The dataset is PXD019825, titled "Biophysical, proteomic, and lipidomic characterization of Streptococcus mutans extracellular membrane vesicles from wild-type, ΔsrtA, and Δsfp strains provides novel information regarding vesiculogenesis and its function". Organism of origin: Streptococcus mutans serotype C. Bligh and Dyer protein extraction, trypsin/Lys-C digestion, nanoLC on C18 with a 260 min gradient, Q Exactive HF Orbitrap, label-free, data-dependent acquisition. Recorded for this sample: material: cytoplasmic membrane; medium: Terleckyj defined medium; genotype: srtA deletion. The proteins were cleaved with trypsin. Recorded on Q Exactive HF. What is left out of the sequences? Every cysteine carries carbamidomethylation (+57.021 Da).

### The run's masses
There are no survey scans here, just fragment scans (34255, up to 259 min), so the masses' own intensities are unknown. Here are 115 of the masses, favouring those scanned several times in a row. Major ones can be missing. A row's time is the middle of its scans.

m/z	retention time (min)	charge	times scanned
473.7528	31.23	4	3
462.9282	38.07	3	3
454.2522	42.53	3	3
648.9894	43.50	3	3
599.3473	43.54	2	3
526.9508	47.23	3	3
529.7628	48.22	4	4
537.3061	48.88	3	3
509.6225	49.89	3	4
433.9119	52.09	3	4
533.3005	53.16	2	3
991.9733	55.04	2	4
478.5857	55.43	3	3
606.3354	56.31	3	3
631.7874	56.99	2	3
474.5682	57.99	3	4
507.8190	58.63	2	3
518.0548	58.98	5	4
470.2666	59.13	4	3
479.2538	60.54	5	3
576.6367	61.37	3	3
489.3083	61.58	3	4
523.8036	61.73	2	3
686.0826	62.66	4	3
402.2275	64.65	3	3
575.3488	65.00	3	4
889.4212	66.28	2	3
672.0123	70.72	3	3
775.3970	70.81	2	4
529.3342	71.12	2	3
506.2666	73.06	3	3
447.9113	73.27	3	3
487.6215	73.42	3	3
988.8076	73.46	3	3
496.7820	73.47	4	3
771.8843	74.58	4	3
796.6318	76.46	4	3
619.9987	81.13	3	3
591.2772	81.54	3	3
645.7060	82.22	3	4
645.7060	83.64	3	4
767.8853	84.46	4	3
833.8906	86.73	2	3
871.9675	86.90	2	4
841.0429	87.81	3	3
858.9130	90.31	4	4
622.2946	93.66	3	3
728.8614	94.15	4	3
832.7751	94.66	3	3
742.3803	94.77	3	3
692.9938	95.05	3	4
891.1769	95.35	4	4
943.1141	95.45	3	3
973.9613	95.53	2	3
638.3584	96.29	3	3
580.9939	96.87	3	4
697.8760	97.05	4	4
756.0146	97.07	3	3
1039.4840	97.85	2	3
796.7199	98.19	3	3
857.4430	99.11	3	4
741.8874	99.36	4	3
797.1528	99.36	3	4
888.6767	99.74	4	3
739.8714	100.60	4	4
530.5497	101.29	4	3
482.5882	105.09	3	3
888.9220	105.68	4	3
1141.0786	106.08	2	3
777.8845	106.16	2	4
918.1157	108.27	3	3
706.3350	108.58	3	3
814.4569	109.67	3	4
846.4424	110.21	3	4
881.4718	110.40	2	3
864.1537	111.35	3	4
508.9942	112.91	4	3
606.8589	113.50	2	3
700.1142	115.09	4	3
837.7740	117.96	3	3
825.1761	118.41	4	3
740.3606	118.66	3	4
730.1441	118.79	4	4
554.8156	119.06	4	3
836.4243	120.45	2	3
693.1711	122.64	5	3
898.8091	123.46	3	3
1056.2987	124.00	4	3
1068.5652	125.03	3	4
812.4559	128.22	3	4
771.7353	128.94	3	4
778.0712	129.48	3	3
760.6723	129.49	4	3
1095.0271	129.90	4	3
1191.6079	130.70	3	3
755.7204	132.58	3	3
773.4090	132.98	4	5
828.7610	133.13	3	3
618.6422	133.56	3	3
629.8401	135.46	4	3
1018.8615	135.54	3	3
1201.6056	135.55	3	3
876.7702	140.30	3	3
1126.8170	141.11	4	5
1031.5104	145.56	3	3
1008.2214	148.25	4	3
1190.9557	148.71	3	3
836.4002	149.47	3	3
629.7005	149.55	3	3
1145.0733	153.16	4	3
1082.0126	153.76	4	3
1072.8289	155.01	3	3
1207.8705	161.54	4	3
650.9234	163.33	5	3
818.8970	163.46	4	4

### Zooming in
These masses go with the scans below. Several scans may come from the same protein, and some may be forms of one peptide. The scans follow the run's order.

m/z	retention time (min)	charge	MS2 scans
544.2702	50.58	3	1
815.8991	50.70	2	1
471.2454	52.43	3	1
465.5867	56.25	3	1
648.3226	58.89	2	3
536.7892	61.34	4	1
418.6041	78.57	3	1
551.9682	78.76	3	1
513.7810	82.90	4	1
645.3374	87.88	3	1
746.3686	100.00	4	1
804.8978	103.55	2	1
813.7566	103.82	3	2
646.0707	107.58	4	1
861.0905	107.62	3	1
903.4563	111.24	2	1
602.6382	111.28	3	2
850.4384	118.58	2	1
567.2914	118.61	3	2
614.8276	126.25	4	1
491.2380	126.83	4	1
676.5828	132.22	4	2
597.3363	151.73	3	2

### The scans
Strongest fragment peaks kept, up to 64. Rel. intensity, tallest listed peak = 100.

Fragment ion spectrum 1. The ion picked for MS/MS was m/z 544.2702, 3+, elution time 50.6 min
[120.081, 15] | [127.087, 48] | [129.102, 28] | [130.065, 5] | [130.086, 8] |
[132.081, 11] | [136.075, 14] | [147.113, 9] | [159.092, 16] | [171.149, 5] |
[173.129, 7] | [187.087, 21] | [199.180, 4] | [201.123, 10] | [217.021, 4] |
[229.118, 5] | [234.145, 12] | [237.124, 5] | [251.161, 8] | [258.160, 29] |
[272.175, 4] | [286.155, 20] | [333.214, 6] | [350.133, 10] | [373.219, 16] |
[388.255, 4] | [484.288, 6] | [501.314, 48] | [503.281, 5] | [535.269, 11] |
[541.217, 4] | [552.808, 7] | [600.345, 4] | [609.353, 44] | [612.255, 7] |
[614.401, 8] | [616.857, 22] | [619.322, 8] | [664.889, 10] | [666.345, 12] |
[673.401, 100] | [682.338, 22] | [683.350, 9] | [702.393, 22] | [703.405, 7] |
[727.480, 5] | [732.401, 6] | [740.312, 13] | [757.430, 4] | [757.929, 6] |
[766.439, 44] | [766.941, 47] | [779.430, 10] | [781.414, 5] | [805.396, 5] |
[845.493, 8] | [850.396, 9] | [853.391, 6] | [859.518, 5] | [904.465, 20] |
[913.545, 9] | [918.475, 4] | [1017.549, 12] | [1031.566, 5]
Sequence: LSDKYNEVFSDVSK (high)
Protein: CRISPR-associated endonuclease Cas9 (cas9, Q8DTE3)
Matched peaks: imm. F = 120.081, y1-H2O = 129.102, y1-NH3 = 130.086, imm. Y = 136.075, y1 = 147.113, a2 = 173.129, b2 = 201.123, y2 = 234.145, y3 = 333.214, y5 = 535.269, y6 = 682.338, y7 = 781.414, b7 = 850.396

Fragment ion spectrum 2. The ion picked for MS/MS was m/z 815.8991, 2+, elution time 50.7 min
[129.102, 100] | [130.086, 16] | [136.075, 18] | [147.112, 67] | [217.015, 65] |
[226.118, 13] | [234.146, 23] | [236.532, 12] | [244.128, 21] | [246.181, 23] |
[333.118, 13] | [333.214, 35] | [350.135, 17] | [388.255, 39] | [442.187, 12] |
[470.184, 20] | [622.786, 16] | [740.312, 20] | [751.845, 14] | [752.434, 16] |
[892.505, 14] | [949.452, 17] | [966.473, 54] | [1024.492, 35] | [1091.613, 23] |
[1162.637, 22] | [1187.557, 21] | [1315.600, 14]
The same neutral mass as scan 1, at another charge and at about the same time. Shared peaks include that scan's y1, y2 and y3.
Sequence: LSDKYNEVFSDVSK (high)
Protein: CRISPR-associated endonuclease Cas9 (cas9, Q8DTE3)
Matched peaks: y1-H2O = 129.102, y1-NH3 = 130.086, imm. Y = 136.075, y1 = 147.112, y2 = 234.146, y3 = 333.214, int(FSD) = 350.135, b8 = 949.452, y9 = 1024.492, y10 = 1187.557

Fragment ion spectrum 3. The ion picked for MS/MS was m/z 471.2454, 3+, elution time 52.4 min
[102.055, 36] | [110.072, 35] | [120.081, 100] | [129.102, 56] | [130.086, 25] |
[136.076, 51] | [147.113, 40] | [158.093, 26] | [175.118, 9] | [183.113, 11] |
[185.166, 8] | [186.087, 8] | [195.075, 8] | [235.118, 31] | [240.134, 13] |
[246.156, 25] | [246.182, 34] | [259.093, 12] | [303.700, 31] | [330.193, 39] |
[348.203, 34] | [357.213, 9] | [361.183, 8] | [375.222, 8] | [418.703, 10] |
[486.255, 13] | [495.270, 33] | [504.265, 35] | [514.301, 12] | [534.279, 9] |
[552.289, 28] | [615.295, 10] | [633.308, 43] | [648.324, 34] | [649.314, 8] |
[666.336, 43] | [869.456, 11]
Sequence: HPIFGNLEEEVK (very high)
Protein: CRISPR-associated endonuclease Cas9 (cas9, Q8DTE3)
Matched peaks: imm. E = 102.055, imm. H = 110.072, imm. F = 120.081, y1-H2O = 129.102, y1-NH3 = 130.086, y1 = 147.113, b2 = 235.118, y2 = 246.182, int(EE) = 259.093, b3-H2O = 330.193, b3 = 348.203, y3-H2O = 357.213, y3 = 375.222, y4-H2O = 486.255, b4 = 495.270, y4 = 504.265, b5-H2O = 534.279, b5 = 552.289, y5-H2O = 615.295, y5 = 633.308, b6-H2O = 648.324, b6-NH3 = 649.314, b6 = 666.336

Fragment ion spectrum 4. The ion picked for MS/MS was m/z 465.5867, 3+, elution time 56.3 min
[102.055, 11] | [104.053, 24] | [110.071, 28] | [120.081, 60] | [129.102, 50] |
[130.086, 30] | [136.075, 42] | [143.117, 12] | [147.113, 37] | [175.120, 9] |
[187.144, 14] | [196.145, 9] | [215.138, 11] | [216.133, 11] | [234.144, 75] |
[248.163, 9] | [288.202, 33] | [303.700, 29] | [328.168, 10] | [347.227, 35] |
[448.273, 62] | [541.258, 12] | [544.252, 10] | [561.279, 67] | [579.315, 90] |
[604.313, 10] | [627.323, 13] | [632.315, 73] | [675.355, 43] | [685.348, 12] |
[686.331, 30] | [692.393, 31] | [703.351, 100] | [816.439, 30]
Sequence: QRFEAALMTLSK (very high)
Protein: 33 kDa chaperonin (hslO, Q8CWZ3)
Matched peaks: imm. E = 102.055, imm. M = 104.053, imm. F = 120.081, y1-H2O = 129.102, y1-NH3 = 130.086, y1 = 147.113, int(TL-CO) = 187.144, int(TL) = 215.138, y2-H2O = 216.133, y2 = 234.144, y3 = 347.227, y4 = 448.273, b4-NH3 = 544.252, b4 = 561.279, y5 = 579.315, b5 = 632.315, a6 = 675.355, b6-H2O = 685.348, b6-NH3 = 686.331, y6 = 692.393, b6 = 703.351, b7 = 816.439

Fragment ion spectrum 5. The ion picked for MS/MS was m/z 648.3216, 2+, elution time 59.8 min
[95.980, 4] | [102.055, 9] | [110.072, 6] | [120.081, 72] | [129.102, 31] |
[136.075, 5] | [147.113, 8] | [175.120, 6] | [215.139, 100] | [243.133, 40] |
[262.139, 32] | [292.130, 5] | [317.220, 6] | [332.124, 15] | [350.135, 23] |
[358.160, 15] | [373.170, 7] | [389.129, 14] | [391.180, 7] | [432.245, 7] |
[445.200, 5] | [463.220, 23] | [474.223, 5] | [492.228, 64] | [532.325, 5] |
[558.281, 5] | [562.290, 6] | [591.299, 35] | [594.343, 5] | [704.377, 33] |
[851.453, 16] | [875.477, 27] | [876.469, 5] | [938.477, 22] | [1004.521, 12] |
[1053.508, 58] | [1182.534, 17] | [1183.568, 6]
Sequence: LEDSFLVTEDK (very high)
Protein: CRISPR-associated endonuclease Cas9 (cas9, Q8DTE3)
Matched peaks: imm. E = 102.055, imm. F = 120.081, y1-H2O = 129.102, y1 = 147.113, a2 = 215.139, b2 = 243.133, y2 = 262.139, int(DSF-H2O) = 332.124, int(DSF) = 350.135, b3 = 358.160, y3-H2O = 373.170, y3 = 391.180, int(DSFL) = 463.220, y4-H2O = 474.223, y4 = 492.228, y5 = 591.299, y6 = 704.377, y7 = 851.453, y8 = 938.477, y9 = 1053.508, y10 = 1182.534

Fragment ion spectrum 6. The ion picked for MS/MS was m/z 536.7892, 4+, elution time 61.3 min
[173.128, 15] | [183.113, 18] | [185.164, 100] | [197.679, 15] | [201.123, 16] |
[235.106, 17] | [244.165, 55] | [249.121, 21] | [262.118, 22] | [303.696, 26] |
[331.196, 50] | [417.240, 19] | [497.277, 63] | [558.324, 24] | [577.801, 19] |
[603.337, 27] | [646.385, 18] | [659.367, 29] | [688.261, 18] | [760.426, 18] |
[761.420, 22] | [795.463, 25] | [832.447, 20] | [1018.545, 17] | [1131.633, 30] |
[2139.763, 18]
Sequence: VIGDSSFGHIISVADTKGNVK (high)
Protein: 33 kDa chaperonin (hslO, Q8CWZ3)
Matched peaks: a2 = 185.164, y4 = 417.240, y6 = 646.385, y7 = 761.420, y8 = 832.447, y10 = 1018.545, y11 = 1131.633

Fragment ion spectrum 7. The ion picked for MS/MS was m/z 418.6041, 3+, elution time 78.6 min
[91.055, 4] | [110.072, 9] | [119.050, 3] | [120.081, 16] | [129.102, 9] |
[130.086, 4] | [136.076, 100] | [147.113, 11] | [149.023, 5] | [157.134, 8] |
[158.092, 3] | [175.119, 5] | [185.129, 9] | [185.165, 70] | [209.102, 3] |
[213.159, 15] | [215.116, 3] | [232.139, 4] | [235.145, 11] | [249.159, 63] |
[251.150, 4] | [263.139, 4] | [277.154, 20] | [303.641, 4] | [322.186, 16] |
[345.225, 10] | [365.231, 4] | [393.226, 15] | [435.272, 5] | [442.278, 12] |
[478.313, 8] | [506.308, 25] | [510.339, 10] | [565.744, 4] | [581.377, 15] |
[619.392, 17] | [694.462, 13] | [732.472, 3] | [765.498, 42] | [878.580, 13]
Sequence: LVYLALAHIIK (very high)
Protein: CRISPR-associated endonuclease Cas9 (cas9, Q8DTE3)
Matched peaks: imm. H = 110.072, y1-H2O = 129.102, y1-NH3 = 130.086, imm. Y = 136.076, y1 = 147.113, int(LA-CO) = 157.134, int(LA) = 185.129, a2 = 185.165, int(AH) = 209.102, b2 = 213.159, int(VY-CO) = 235.145, int(YL-CO) = 249.159, int(HI) = 251.150, int(VY) = 263.139, int(YL) = 277.154, int(LAH) = 322.186, int(ALAH) = 393.226, int(LAHI) = 435.272, y4 = 510.339, y5 = 581.377, y6 = 694.462, y7 = 765.498, y8 = 878.580

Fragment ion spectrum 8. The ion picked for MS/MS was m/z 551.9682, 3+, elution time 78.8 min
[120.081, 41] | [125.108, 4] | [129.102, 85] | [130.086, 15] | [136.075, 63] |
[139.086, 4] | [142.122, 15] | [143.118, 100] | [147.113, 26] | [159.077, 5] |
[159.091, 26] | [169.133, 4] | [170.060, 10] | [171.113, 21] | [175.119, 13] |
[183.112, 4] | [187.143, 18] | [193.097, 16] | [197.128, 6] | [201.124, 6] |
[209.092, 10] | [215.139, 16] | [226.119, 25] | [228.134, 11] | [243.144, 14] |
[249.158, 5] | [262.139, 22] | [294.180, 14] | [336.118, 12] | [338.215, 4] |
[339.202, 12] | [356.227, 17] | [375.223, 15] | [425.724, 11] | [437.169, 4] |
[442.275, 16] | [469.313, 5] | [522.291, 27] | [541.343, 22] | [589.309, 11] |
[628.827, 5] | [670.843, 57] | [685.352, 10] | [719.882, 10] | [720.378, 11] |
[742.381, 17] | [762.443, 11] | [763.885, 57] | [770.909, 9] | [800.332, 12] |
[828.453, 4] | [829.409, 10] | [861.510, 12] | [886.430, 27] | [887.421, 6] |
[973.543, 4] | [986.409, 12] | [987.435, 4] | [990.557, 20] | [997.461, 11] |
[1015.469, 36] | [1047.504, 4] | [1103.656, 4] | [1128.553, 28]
Sequence: GLLNKIEGSGYFLDK (very high)
Protein: CRISPR-associated endonuclease Cas9 (cas9, Q8DTE3)
Matched peaks: imm. F = 120.081, y1-H2O = 129.102, y1-NH3 = 130.086, imm. Y = 136.075, a2 = 143.118, y1 = 147.113, b2 = 171.113, int(LN) = 228.134, int(NK) = 243.144, y2 = 262.139, int(LNK) = 356.227, y3 = 375.223, int(LLNK) = 469.313, y4 = 522.291, y11 2+ = 628.827, y5 = 685.352, y6 = 742.381, y7 = 829.409, y8 = 886.430, y9-H2O = 997.461, y9 = 1015.469, y10 = 1128.553

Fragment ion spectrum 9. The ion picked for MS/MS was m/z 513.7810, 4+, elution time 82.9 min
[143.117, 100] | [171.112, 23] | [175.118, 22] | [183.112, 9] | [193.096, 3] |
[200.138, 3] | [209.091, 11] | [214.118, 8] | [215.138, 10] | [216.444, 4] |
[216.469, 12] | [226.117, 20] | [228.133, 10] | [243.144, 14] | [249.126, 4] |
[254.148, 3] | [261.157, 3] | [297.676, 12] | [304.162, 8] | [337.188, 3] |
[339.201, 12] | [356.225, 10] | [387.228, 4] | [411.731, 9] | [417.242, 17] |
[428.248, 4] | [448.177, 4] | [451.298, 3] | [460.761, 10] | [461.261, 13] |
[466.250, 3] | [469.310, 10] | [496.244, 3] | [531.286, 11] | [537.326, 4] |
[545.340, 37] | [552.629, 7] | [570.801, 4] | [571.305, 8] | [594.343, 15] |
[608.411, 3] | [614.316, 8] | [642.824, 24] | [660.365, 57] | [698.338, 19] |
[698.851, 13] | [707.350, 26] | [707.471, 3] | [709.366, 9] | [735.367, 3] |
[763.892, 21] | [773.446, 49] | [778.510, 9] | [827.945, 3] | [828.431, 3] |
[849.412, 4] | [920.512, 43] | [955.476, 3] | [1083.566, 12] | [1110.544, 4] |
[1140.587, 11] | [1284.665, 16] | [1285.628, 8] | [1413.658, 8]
Relative to scan 8, this peptide measures about 398.21 Da heavier. Shared peaks include that scan's b2. Moved by the same mass: that scan's y2 to 660.365 (y5 here), y3 to 773.446 (y6 here), y4 to 920.512 (y7 here), y5 to 1083.566 (y8 here), y6 to 1140.587 (y9 here).
Sequence: GLLNKIEGSGYFLDKIER (high)
Protein: CRISPR-associated endonuclease Cas9 (cas9, Q8DTE3)
Matched peaks: a2 = 143.117, b2 = 171.112, y1 = 175.118, int(LN-CO) = 200.138, int(LN) = 228.133, int(NK) = 243.144, int(FL) = 261.157, y2 = 304.162, int(LNK) = 356.225, y6 2+ = 387.228, y3 = 417.242, int(KIEG) = 428.248, y7 2+ = 460.761, int(LLNK) = 469.310, y4 = 545.340, y9 2+ = 570.801, y10 2+ = 614.316, y11 2+ = 642.824, y5 = 660.365, y12-H2O 2+ = 698.338, y12 2+ = 707.350, y13 2+ = 763.892, y6 = 773.446, y14 2+ = 827.945, y7 = 920.512, y8 = 1083.566, y9 = 1140.587, y11 = 1284.665

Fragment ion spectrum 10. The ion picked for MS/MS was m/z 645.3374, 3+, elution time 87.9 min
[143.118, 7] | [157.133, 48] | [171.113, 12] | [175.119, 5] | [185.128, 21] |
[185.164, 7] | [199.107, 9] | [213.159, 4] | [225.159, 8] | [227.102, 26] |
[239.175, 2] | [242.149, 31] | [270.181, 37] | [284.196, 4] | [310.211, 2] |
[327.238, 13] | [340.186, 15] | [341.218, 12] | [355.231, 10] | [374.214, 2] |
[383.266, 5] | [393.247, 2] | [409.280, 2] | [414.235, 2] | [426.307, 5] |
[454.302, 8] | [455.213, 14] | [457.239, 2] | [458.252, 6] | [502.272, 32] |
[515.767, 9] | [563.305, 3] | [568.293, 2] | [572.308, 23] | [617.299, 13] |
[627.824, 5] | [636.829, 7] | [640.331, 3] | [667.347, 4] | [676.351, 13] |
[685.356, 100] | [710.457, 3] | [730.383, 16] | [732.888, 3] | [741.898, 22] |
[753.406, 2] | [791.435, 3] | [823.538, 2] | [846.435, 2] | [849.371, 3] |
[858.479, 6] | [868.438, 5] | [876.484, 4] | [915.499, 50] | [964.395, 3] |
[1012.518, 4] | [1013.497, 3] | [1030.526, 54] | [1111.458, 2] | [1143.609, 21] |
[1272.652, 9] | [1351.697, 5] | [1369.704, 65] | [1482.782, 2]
Sequence: KNLLGALLFDSGNTAEDR (low)
Protein: CRISPR-associated endonuclease Cas9 (cas9, Q8DTE3), if the peptide is right
Matched peaks: y1 = 175.119, b7 = 710.457, b8 = 823.538, y16 2+ = 846.435, y8 = 849.371, y9 = 964.395, y10 = 1111.458

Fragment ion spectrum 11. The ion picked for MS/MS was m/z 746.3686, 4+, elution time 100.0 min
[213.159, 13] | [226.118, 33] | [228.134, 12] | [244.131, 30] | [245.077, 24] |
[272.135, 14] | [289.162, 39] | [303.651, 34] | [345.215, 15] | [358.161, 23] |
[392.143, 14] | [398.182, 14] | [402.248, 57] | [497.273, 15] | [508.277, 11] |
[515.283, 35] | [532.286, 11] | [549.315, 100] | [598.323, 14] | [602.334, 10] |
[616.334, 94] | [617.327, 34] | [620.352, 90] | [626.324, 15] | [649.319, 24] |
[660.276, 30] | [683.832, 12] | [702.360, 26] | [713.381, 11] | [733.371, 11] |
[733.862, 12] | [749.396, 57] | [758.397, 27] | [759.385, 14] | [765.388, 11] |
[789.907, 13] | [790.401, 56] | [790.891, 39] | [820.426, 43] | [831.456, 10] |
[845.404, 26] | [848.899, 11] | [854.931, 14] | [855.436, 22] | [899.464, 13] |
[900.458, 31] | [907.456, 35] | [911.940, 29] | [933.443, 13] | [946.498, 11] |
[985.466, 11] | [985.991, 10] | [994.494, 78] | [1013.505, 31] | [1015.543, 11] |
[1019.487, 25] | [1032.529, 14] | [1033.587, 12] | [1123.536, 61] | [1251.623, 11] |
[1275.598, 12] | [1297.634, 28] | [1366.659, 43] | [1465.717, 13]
Sequence: SADKITPWNFDEIVDKESSAEAFINR (very high)
Protein: CRISPR-associated endonuclease Cas9 (cas9, Q8DTE3)
Matched peaks: int(IV) = 213.159, int(IN) = 228.134, int(DK) = 244.131, int(DE) = 245.077, y2-NH3 = 272.135, y2 = 289.162, int(DEI) = 358.161, int(FDE) = 392.143, int(PWN) = 398.182, y3 = 402.248, b5-H2O = 497.273, b5 = 515.283, y4-NH3 = 532.286, y4 = 549.315, b6-H2O = 598.323, b6 = 616.334, y5 = 620.352, y11 2+ = 626.324, int(PWNFD) = 660.276, y12 2+ = 683.832, b7 = 713.381, y13 2+ = 733.371, y6 = 749.396, y14 2+ = 789.907, y7 = 820.426, b8 = 899.464, y8 = 907.456, y16 2+ = 911.940, y17 2+ = 985.466, b17-H2O 2+ = 985.991, y9 = 994.494, b9 = 1013.505, y10 = 1123.536, y11 = 1251.623, b11 = 1275.598, y12 = 1366.659, y13 = 1465.717

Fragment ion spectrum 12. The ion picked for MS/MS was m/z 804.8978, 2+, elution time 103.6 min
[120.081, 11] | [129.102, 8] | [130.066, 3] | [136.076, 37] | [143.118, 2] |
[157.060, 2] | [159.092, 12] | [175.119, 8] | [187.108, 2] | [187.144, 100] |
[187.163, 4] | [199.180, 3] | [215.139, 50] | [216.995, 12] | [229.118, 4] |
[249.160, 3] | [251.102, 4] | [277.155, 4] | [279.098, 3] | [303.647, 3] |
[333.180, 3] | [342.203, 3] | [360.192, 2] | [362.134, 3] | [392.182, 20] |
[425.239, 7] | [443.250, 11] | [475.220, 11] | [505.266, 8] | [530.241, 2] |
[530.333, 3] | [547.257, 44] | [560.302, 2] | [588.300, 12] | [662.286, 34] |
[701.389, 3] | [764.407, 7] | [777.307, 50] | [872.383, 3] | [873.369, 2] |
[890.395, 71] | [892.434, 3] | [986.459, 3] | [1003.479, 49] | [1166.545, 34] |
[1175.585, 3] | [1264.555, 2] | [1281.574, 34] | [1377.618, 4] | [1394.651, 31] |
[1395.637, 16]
Sequence: TILDYLIDDGNSNR (very high)
Protein: CRISPR-associated endonuclease Cas9 (cas9, Q8DTE3)
Matched peaks: imm. Y = 136.076, y1 = 175.119, a2 = 187.144, b2 = 215.139, int(LD) = 229.118, int(YL-CO) = 249.160, int(DY-CO) = 251.102, int(YL) = 277.155, int(DY) = 279.098, int(ILD) = 342.203, int(LDY) = 392.182, b4-H2O = 425.239, b4 = 443.250, int(ILDY) = 505.266, y5 = 547.257, b5-H2O = 588.300, y6 = 662.286, b6-H2O = 701.389, y7 = 777.307, y8-H2O = 872.383, y8-NH3 = 873.369, y8 = 890.395, y9-NH3 = 986.459, y9 = 1003.479, y10 = 1166.545, y11 = 1281.574, y12-NH3 = 1377.618, y12 = 1394.651

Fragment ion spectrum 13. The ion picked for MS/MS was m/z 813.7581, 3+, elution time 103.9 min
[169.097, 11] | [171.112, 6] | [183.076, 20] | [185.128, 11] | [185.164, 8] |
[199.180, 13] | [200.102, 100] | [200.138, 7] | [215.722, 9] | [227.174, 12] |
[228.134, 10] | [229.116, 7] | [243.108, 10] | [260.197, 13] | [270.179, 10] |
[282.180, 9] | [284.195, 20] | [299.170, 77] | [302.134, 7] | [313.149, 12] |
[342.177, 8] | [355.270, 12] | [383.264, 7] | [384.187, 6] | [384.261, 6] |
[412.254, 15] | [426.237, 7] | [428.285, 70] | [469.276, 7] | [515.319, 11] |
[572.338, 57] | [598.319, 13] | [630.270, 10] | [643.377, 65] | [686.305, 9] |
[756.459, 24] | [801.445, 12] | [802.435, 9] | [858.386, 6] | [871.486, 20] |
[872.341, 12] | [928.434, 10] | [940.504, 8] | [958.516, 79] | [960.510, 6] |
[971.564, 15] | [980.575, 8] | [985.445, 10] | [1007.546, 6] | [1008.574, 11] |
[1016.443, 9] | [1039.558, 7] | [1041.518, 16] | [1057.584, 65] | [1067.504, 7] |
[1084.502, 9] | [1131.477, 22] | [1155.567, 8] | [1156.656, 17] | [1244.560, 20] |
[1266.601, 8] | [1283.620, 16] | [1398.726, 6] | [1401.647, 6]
Sequence: AQVIGETDNLNQVVSDIAGSPAIK (high)
Protein: CRISPR-associated endonuclease Cas9 (cas9, Q8DTE3)
Matched peaks: int(PA) = 169.097, int(IG) = 171.112, b2-NH3 = 183.076, int(IA) = 185.128, b2 = 200.102, int(QV-CO) = 200.138, int(QV) = 228.134, int(DI) = 229.116, int(NQ) = 243.108, y2 = 260.197, int(VIG) = 270.179, int(PAI) = 282.180, b3 = 299.170, int(VSD) = 302.134, int(AGSP) = 313.149, int(NLN) = 342.177, a4 = 384.261, b4 = 412.254, y4 = 428.285, b5 = 469.276, y5 = 515.319, y6 = 572.338, b6 = 598.319, y7 = 643.377, y8 = 756.459, y9 = 871.486, b9 = 928.434, y10-H2O = 940.504, y10 = 958.516, b10 = 1041.518, y11 = 1057.584, b11 = 1155.567, y12 = 1156.656, b12-NH3 = 1266.601, b12 = 1283.620

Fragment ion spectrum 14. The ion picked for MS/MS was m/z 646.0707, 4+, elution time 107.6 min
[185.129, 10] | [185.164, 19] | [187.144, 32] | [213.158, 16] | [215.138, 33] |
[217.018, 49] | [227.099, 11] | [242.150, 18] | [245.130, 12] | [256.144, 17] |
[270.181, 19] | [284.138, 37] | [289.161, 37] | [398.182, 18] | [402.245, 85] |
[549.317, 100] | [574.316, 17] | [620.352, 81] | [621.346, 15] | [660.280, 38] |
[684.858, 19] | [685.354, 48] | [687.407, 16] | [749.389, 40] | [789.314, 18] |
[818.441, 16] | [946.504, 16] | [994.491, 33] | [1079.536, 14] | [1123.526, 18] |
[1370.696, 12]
Compared with scan 11, the neutral mass is about 401.19 Da lighter. Shared peaks include that scan's y2, y3, y4, y5, y6, y9 and y10. Moved by the same mass: scan 11's b6 to 215.138 (b2 here).
Sequence: ITPWNFDEIVDKESSAEAFINR (high)
Protein: CRISPR-associated endonuclease Cas9 (cas9, Q8DTE3)
Matched peaks: int(IV-CO) = 185.164, a2 = 187.144, int(IV) = 213.158, b2 = 215.138, int(PW-CO) = 256.144, int(PW) = 284.138, y2 = 289.161, int(PWN) = 398.182, y3 = 402.245, y4 = 549.317, y5 = 620.352, int(PWNFD) = 660.280, y6 = 749.389, int(PWNFDE) = 789.314, y9 = 994.491, y10 = 1123.526

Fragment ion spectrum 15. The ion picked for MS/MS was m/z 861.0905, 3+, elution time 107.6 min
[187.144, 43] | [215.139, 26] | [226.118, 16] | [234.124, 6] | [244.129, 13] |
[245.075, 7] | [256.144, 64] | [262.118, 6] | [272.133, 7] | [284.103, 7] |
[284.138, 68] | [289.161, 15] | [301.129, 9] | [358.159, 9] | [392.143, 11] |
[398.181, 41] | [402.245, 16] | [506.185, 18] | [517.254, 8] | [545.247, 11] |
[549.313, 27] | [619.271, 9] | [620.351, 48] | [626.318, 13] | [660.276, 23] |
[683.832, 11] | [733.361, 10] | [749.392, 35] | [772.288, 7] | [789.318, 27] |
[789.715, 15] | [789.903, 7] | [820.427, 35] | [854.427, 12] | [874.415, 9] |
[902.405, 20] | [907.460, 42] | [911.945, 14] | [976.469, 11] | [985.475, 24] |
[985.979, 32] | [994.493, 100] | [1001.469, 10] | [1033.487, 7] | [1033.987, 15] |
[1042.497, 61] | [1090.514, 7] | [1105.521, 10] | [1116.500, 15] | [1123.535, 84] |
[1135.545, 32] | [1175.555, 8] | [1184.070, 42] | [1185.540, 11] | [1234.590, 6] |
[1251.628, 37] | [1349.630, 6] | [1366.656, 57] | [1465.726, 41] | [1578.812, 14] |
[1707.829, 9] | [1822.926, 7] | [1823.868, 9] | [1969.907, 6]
Same neutral mass as scan 14, at another charge and at about the same time. Shared peaks include scan 14's b2, y2, y3, y4, y5, y6, y9 and y10.
Sequence: ITPWNFDEIVDKESSAEAFINR (very high)
Protein: CRISPR-associated endonuclease Cas9 (cas9, Q8DTE3)
Matched peaks: a2 = 187.144, b2 = 215.139, int(NF-CO) = 234.124, int(DK) = 244.129, int(DE) = 245.075, int(PW-CO) = 256.144, int(NF) = 262.118, y2-NH3 = 272.133, int(PW) = 284.138, y2 = 289.161, int(WN) = 301.129, int(DEI) = 358.159, int(FDE) = 392.143, int(PWN) = 398.181, y3 = 402.245, int(NFDE) = 506.185, int(PWNF) = 545.247, y4 = 549.313, y5 = 620.351, y11 2+ = 626.318, int(PWNFD) = 660.276, y12 2+ = 683.832, y13 2+ = 733.361, y6 = 749.392, int(PWNFDE) = 789.318, y20 3+ = 789.715, y14 2+ = 789.903, y7 = 820.427, y15 2+ = 854.427, b7 = 874.415, y8 = 907.460, y16 2+ = 911.945, y17 2+ = 985.475, y17 2+ isotope = 985.979, y9 = 994.493, y18-H2O 2+ = 1033.487, y18-NH3 2+ = 1033.987, y18 2+ = 1042.497, b19 2+ = 1090.514, y10-H2O = 1105.521, y10 = 1123.535, y19 2+ = 1135.545, y20-NH3 2+ = 1175.555, y20 2+ = 1184.070, y21 2+ = 1234.590, y11 = 1251.628, y12-NH3 = 1349.630, y12 = 1366.656, y13 = 1465.726, y14 = 1578.812

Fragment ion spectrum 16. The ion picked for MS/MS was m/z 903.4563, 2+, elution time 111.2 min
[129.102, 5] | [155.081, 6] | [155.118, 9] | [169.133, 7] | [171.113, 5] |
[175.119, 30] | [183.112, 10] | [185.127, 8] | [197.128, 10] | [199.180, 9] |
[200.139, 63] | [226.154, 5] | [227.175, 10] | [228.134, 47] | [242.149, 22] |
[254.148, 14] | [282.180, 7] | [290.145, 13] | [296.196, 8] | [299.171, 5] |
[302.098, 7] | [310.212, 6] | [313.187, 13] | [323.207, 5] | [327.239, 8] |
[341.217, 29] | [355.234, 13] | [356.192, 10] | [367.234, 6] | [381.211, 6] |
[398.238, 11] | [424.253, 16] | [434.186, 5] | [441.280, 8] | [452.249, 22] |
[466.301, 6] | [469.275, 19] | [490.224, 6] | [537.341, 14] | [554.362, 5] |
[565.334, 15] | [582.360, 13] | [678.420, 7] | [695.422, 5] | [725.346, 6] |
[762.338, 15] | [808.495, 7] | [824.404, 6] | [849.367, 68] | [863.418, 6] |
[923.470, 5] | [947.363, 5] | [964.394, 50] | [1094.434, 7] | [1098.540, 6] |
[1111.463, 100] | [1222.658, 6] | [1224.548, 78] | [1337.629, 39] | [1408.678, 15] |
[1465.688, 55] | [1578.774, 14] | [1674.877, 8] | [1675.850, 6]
Sequence: NLLGALLFDSGNTAEDR (very high)
Protein: CRISPR-associated endonuclease Cas9 (cas9, Q8DTE3)
Matched peaks: int(LG) = 171.113, y1 = 175.119, int(AL) = 185.127, int(LL-CO) = 199.180, a2 = 200.139, int(LL) = 227.175, b2 = 228.134, int(LGA) = 242.149, y2 = 290.145, b3-H2O = 323.207, b3 = 341.217, int(LLGA) = 355.234, b4-NH3 = 381.211, b4 = 398.238, a5 = 441.280, b5-NH3 = 452.249, b5 = 469.275, y4 = 490.224, a6 = 554.362, b6-NH3 = 565.334, b6 = 582.360, b7-NH3 = 678.420, y7 = 762.338, y8 = 849.367, y9-NH3 = 947.363, y9 = 964.394, y10-NH3 = 1094.434, y10 = 1111.463, y11 = 1224.548, y12 = 1337.629, y13 = 1408.678, y14 = 1465.688, y15 = 1578.774

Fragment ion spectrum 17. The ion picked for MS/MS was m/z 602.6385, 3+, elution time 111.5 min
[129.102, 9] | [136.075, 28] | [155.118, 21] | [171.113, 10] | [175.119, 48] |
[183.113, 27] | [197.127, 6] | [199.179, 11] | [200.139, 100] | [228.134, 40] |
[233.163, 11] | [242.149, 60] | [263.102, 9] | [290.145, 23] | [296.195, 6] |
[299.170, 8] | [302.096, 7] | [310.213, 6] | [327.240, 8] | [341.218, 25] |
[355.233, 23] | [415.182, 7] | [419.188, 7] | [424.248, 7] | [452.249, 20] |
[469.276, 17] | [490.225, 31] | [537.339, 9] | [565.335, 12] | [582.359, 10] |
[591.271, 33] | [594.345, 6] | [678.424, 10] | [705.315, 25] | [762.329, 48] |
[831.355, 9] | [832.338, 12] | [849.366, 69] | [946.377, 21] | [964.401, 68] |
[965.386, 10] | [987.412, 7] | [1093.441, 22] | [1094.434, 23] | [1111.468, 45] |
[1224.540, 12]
Same neutral mass as scan 16, in a different charge state and at about the same time. The peaks in common include that scan's y1, y2, y4, y7, y8, y9, y10 and y11.
Sequence: NLLGALLFDSGNTAEDR (very high)
Protein: CRISPR-associated endonuclease Cas9 (cas9, Q8DTE3)
Matched peaks: int(LG) = 171.113, y1 = 175.119, a2 = 200.139, b2 = 228.134, int(LGA) = 242.149, int(FD) = 263.102, y2 = 290.145, b3 = 341.218, int(LLGA) = 355.233, y3 = 419.188, b5-NH3 = 452.249, b5 = 469.276, y4 = 490.225, b6-NH3 = 565.335, b6 = 582.359, y5 = 591.271, b7-NH3 = 678.424, y6 = 705.315, y7 = 762.329, y8-H2O = 831.355, y8-NH3 = 832.338, y8 = 849.366, y9-H2O = 946.377, y9 = 964.401, y10-H2O = 1093.441, y10-NH3 = 1094.434, y10 = 1111.468, y11 = 1224.540

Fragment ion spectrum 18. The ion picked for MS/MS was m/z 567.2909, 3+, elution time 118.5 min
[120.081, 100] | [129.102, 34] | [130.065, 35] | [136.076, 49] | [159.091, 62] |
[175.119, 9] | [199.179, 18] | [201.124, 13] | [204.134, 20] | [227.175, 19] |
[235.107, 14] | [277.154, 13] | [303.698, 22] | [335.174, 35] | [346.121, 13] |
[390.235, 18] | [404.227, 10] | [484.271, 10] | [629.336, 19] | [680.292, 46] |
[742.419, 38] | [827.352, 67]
Sequence: ILYLQEIFSEEMGK (high)
Protein: CRISPR-associated endonuclease Cas9 (cas9, Q8DTE3)
Matched peaks: imm. F = 120.081, y1-H2O = 129.102, imm. Y = 136.076, a2 = 199.179, y2 = 204.134, b2 = 227.175, int(FS) = 235.107, int(LY) = 277.154, y3 = 335.174, b3 = 390.235, y6 = 680.292, b6-H2O = 742.419, y7 = 827.352

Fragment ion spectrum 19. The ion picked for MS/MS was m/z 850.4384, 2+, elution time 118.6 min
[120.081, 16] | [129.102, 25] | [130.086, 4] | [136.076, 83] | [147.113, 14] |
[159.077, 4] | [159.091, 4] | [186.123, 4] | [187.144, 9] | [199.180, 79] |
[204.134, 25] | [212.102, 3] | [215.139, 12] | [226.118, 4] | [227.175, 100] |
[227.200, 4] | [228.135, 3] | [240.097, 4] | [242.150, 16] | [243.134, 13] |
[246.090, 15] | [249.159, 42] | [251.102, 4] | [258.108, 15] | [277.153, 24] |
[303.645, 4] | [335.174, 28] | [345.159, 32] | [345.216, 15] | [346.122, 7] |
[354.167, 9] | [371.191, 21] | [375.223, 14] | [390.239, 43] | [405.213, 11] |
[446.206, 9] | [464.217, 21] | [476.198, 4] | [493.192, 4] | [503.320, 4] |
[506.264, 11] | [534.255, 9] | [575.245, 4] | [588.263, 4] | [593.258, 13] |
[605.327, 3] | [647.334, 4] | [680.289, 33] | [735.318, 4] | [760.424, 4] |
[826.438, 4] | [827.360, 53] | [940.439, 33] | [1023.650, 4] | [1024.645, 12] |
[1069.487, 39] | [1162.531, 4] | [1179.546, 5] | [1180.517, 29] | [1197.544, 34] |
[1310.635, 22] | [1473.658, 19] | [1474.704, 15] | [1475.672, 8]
Same neutral mass as scan 18, at another charge and at about the same time. The peaks in common include that scan's b2, b3, y2, y3, y6 and y7.
Sequence: ILYLQEIFSEEMGK (very high)
Protein: CRISPR-associated endonuclease Cas9 (cas9, Q8DTE3)
Matched peaks: imm. F = 120.081, y1-H2O = 129.102, y1-NH3 = 130.086, imm. Y = 136.076, y1 = 147.113, y2-H2O = 186.123, a2 = 199.180, y2 = 204.134, int(EI-CO) = 215.139, b2 = 227.175, int(QE-H2O) = 240.097, int(LQ) = 242.150, int(EI) = 243.134, int(LY-CO) = 249.159, int(QE) = 258.108, int(LY) = 277.153, y3 = 335.174, int(SEE) = 346.122, int(LQE) = 371.191, b3 = 390.239, int(YLQ) = 405.213, y4-H2O = 446.206, y4 = 464.217, int(FSEE) = 493.192, b4 = 503.320, int(YLQE) = 534.255, y5-H2O = 575.245, y5 = 593.258, y6 = 680.289, b6 = 760.424, y7 = 827.360, y8 = 940.439, y9 = 1069.487, y10-NH3 = 1180.517, y10 = 1197.544, y11 = 1310.635

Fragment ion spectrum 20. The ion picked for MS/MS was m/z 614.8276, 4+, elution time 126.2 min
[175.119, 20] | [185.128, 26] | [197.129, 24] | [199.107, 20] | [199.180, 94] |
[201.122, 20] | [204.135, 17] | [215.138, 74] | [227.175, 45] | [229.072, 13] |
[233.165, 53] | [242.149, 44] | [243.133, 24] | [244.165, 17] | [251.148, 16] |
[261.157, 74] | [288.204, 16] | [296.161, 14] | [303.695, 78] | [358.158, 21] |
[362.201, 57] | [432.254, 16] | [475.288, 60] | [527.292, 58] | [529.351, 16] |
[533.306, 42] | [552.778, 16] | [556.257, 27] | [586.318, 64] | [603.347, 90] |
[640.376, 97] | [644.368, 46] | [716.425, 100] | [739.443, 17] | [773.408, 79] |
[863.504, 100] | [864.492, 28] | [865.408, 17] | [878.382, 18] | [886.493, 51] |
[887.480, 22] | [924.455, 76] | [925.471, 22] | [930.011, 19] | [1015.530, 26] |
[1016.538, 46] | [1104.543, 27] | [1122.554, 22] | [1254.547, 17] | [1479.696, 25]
Sequence: unknown

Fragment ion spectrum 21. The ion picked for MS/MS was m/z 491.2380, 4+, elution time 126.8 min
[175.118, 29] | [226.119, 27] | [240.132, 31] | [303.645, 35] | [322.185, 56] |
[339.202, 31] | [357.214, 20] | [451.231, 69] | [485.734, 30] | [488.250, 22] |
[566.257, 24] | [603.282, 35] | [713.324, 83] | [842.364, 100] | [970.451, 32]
Sequence: DKLMDFLEKEFDEFR (very high)
Protein: CRISPR-associated endonuclease Cas9 (cas9, Q8DTE3)
Matched peaks: y1 = 175.118, y3 2+ = 226.119, y2 = 322.185, b3-H2O = 339.202, b3 = 357.214, y3 = 451.231, y7 2+ = 485.734, b4 = 488.250, y4 = 566.257, b5 = 603.282, y5 = 713.324, y6 = 842.364, y7 = 970.451

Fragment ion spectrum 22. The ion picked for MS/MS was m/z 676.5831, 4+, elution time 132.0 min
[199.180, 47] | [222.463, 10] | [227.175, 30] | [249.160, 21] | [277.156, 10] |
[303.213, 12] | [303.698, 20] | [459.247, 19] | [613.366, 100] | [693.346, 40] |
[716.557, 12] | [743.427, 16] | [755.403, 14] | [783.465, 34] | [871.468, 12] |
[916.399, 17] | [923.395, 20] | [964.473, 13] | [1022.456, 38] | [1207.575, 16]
Sequence: ILYLQEIFSEEMGKVDDSFFHR (high)
Protein: CRISPR-associated endonuclease Cas9 (cas9, Q8DTE3)
Matched peaks: a2 = 199.180, b2 = 227.175, int(LY-CO) = 249.160, int(LY) = 277.156, y3 = 459.247, b5-H2O = 613.366, y5 = 693.346, y7 = 923.395, y8 = 1022.456, y10 = 1207.575

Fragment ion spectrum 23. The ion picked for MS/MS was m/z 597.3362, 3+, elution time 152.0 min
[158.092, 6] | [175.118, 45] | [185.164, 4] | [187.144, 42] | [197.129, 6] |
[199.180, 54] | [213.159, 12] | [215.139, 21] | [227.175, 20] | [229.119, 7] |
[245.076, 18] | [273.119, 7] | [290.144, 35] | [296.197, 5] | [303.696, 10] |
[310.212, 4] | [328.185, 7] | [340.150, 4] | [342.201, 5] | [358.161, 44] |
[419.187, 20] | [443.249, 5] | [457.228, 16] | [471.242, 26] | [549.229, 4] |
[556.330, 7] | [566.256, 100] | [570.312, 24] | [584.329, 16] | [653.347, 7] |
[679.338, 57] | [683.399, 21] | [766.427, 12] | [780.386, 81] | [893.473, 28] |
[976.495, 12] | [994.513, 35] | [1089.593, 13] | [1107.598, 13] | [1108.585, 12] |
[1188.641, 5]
Sequence: ILEDIVLTLTLFEDR (very high)
Protein: CRISPR-associated endonuclease Cas9 (cas9, Q8DTE3)
Matched peaks: y1-NH3 = 158.092, y1 = 175.118, int(IV-CO) = 185.164, int(LT-CO) = 187.144, int(LT-H2O) = 197.129, a2 = 199.180, int(IV) = 213.159, int(LT) = 215.139, b2 = 227.175, int(DI) = 229.119, int(ED) = 245.076, y2-NH3 = 273.119, y2 = 290.144, int(DIV) = 328.185, int(LED-H2O) = 340.150, int(LED) = 358.161, y3 = 419.187, a4 = 443.249, int(EDIV) = 457.228, b4 = 471.242, y4-NH3 = 549.229, a5 = 556.330, y4 = 566.256, b5 = 584.329, y5 = 679.338, b6 = 683.399, y6 = 780.386, y7 = 893.473, y8-H2O = 976.495, y8 = 994.513, y9-H2O = 1089.593, y9 = 1107.598

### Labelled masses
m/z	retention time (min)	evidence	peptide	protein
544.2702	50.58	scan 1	LSDKYNEVFSDVSK	cas9
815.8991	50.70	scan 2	LSDKYNEVFSDVSK	cas9
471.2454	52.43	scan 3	HPIFGNLEEEVK	cas9
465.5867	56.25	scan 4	QRFEAALMTLSK	hslO
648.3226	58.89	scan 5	LEDSFLVTEDK	cas9
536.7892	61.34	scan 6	VIGDSSFGHIISVADTKGNVK	hslO
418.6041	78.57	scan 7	LVYLALAHIIK	cas9
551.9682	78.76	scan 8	GLLNKIEGSGYFLDK	cas9
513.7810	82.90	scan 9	GLLNKIEGSGYFLDKIER	cas9
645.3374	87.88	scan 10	KNLLGALLFDSGNTAEDR (only a guess)	cas9, if the peptide is right
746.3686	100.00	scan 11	SADKITPWNFDEIVDKESSAEAFINR	cas9
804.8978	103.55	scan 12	TILDYLIDDGNSNR	cas9
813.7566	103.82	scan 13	AQVIGETDNLNQVVSDIAGSPAIK	cas9
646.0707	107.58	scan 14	ITPWNFDEIVDKESSAEAFINR	cas9
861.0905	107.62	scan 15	ITPWNFDEIVDKESSAEAFINR	cas9
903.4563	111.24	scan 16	NLLGALLFDSGNTAEDR	cas9
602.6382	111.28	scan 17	NLLGALLFDSGNTAEDR	cas9
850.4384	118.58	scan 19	ILYLQEIFSEEMGK	cas9
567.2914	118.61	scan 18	ILYLQEIFSEEMGK	cas9
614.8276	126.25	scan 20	unknown	-
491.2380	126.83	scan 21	DKLMDFLEKEFDEFR	cas9
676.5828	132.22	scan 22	ILYLQEIFSEEMGKVDDSFFHR	cas9
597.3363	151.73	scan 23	ILEDIVLTLTLFEDR	cas9

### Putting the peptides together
- Scans 1, 2, 3, 5, 7, 8, 9, 11, 12, 13, 14, 15, 16, 17, 18, 19, 21, 22 and 23: 15 peptides of CRISPR-associated endonuclease Cas9 (cas9, Q8DTE3). These scans cover residues 46-62, 79-111, 116-127, 153-163, 343-356, 378-395, 469-494, 561-575, 616-630, 679-692 and 712-735 of its 1345 residues. Scan 10 may belong here too.
- Scans 4 and 6: 2 peptides of 33 kDa chaperonin (hslO, Q8CWZ3). These scans cover residues 66-86 and 240-251 of its 290 residues.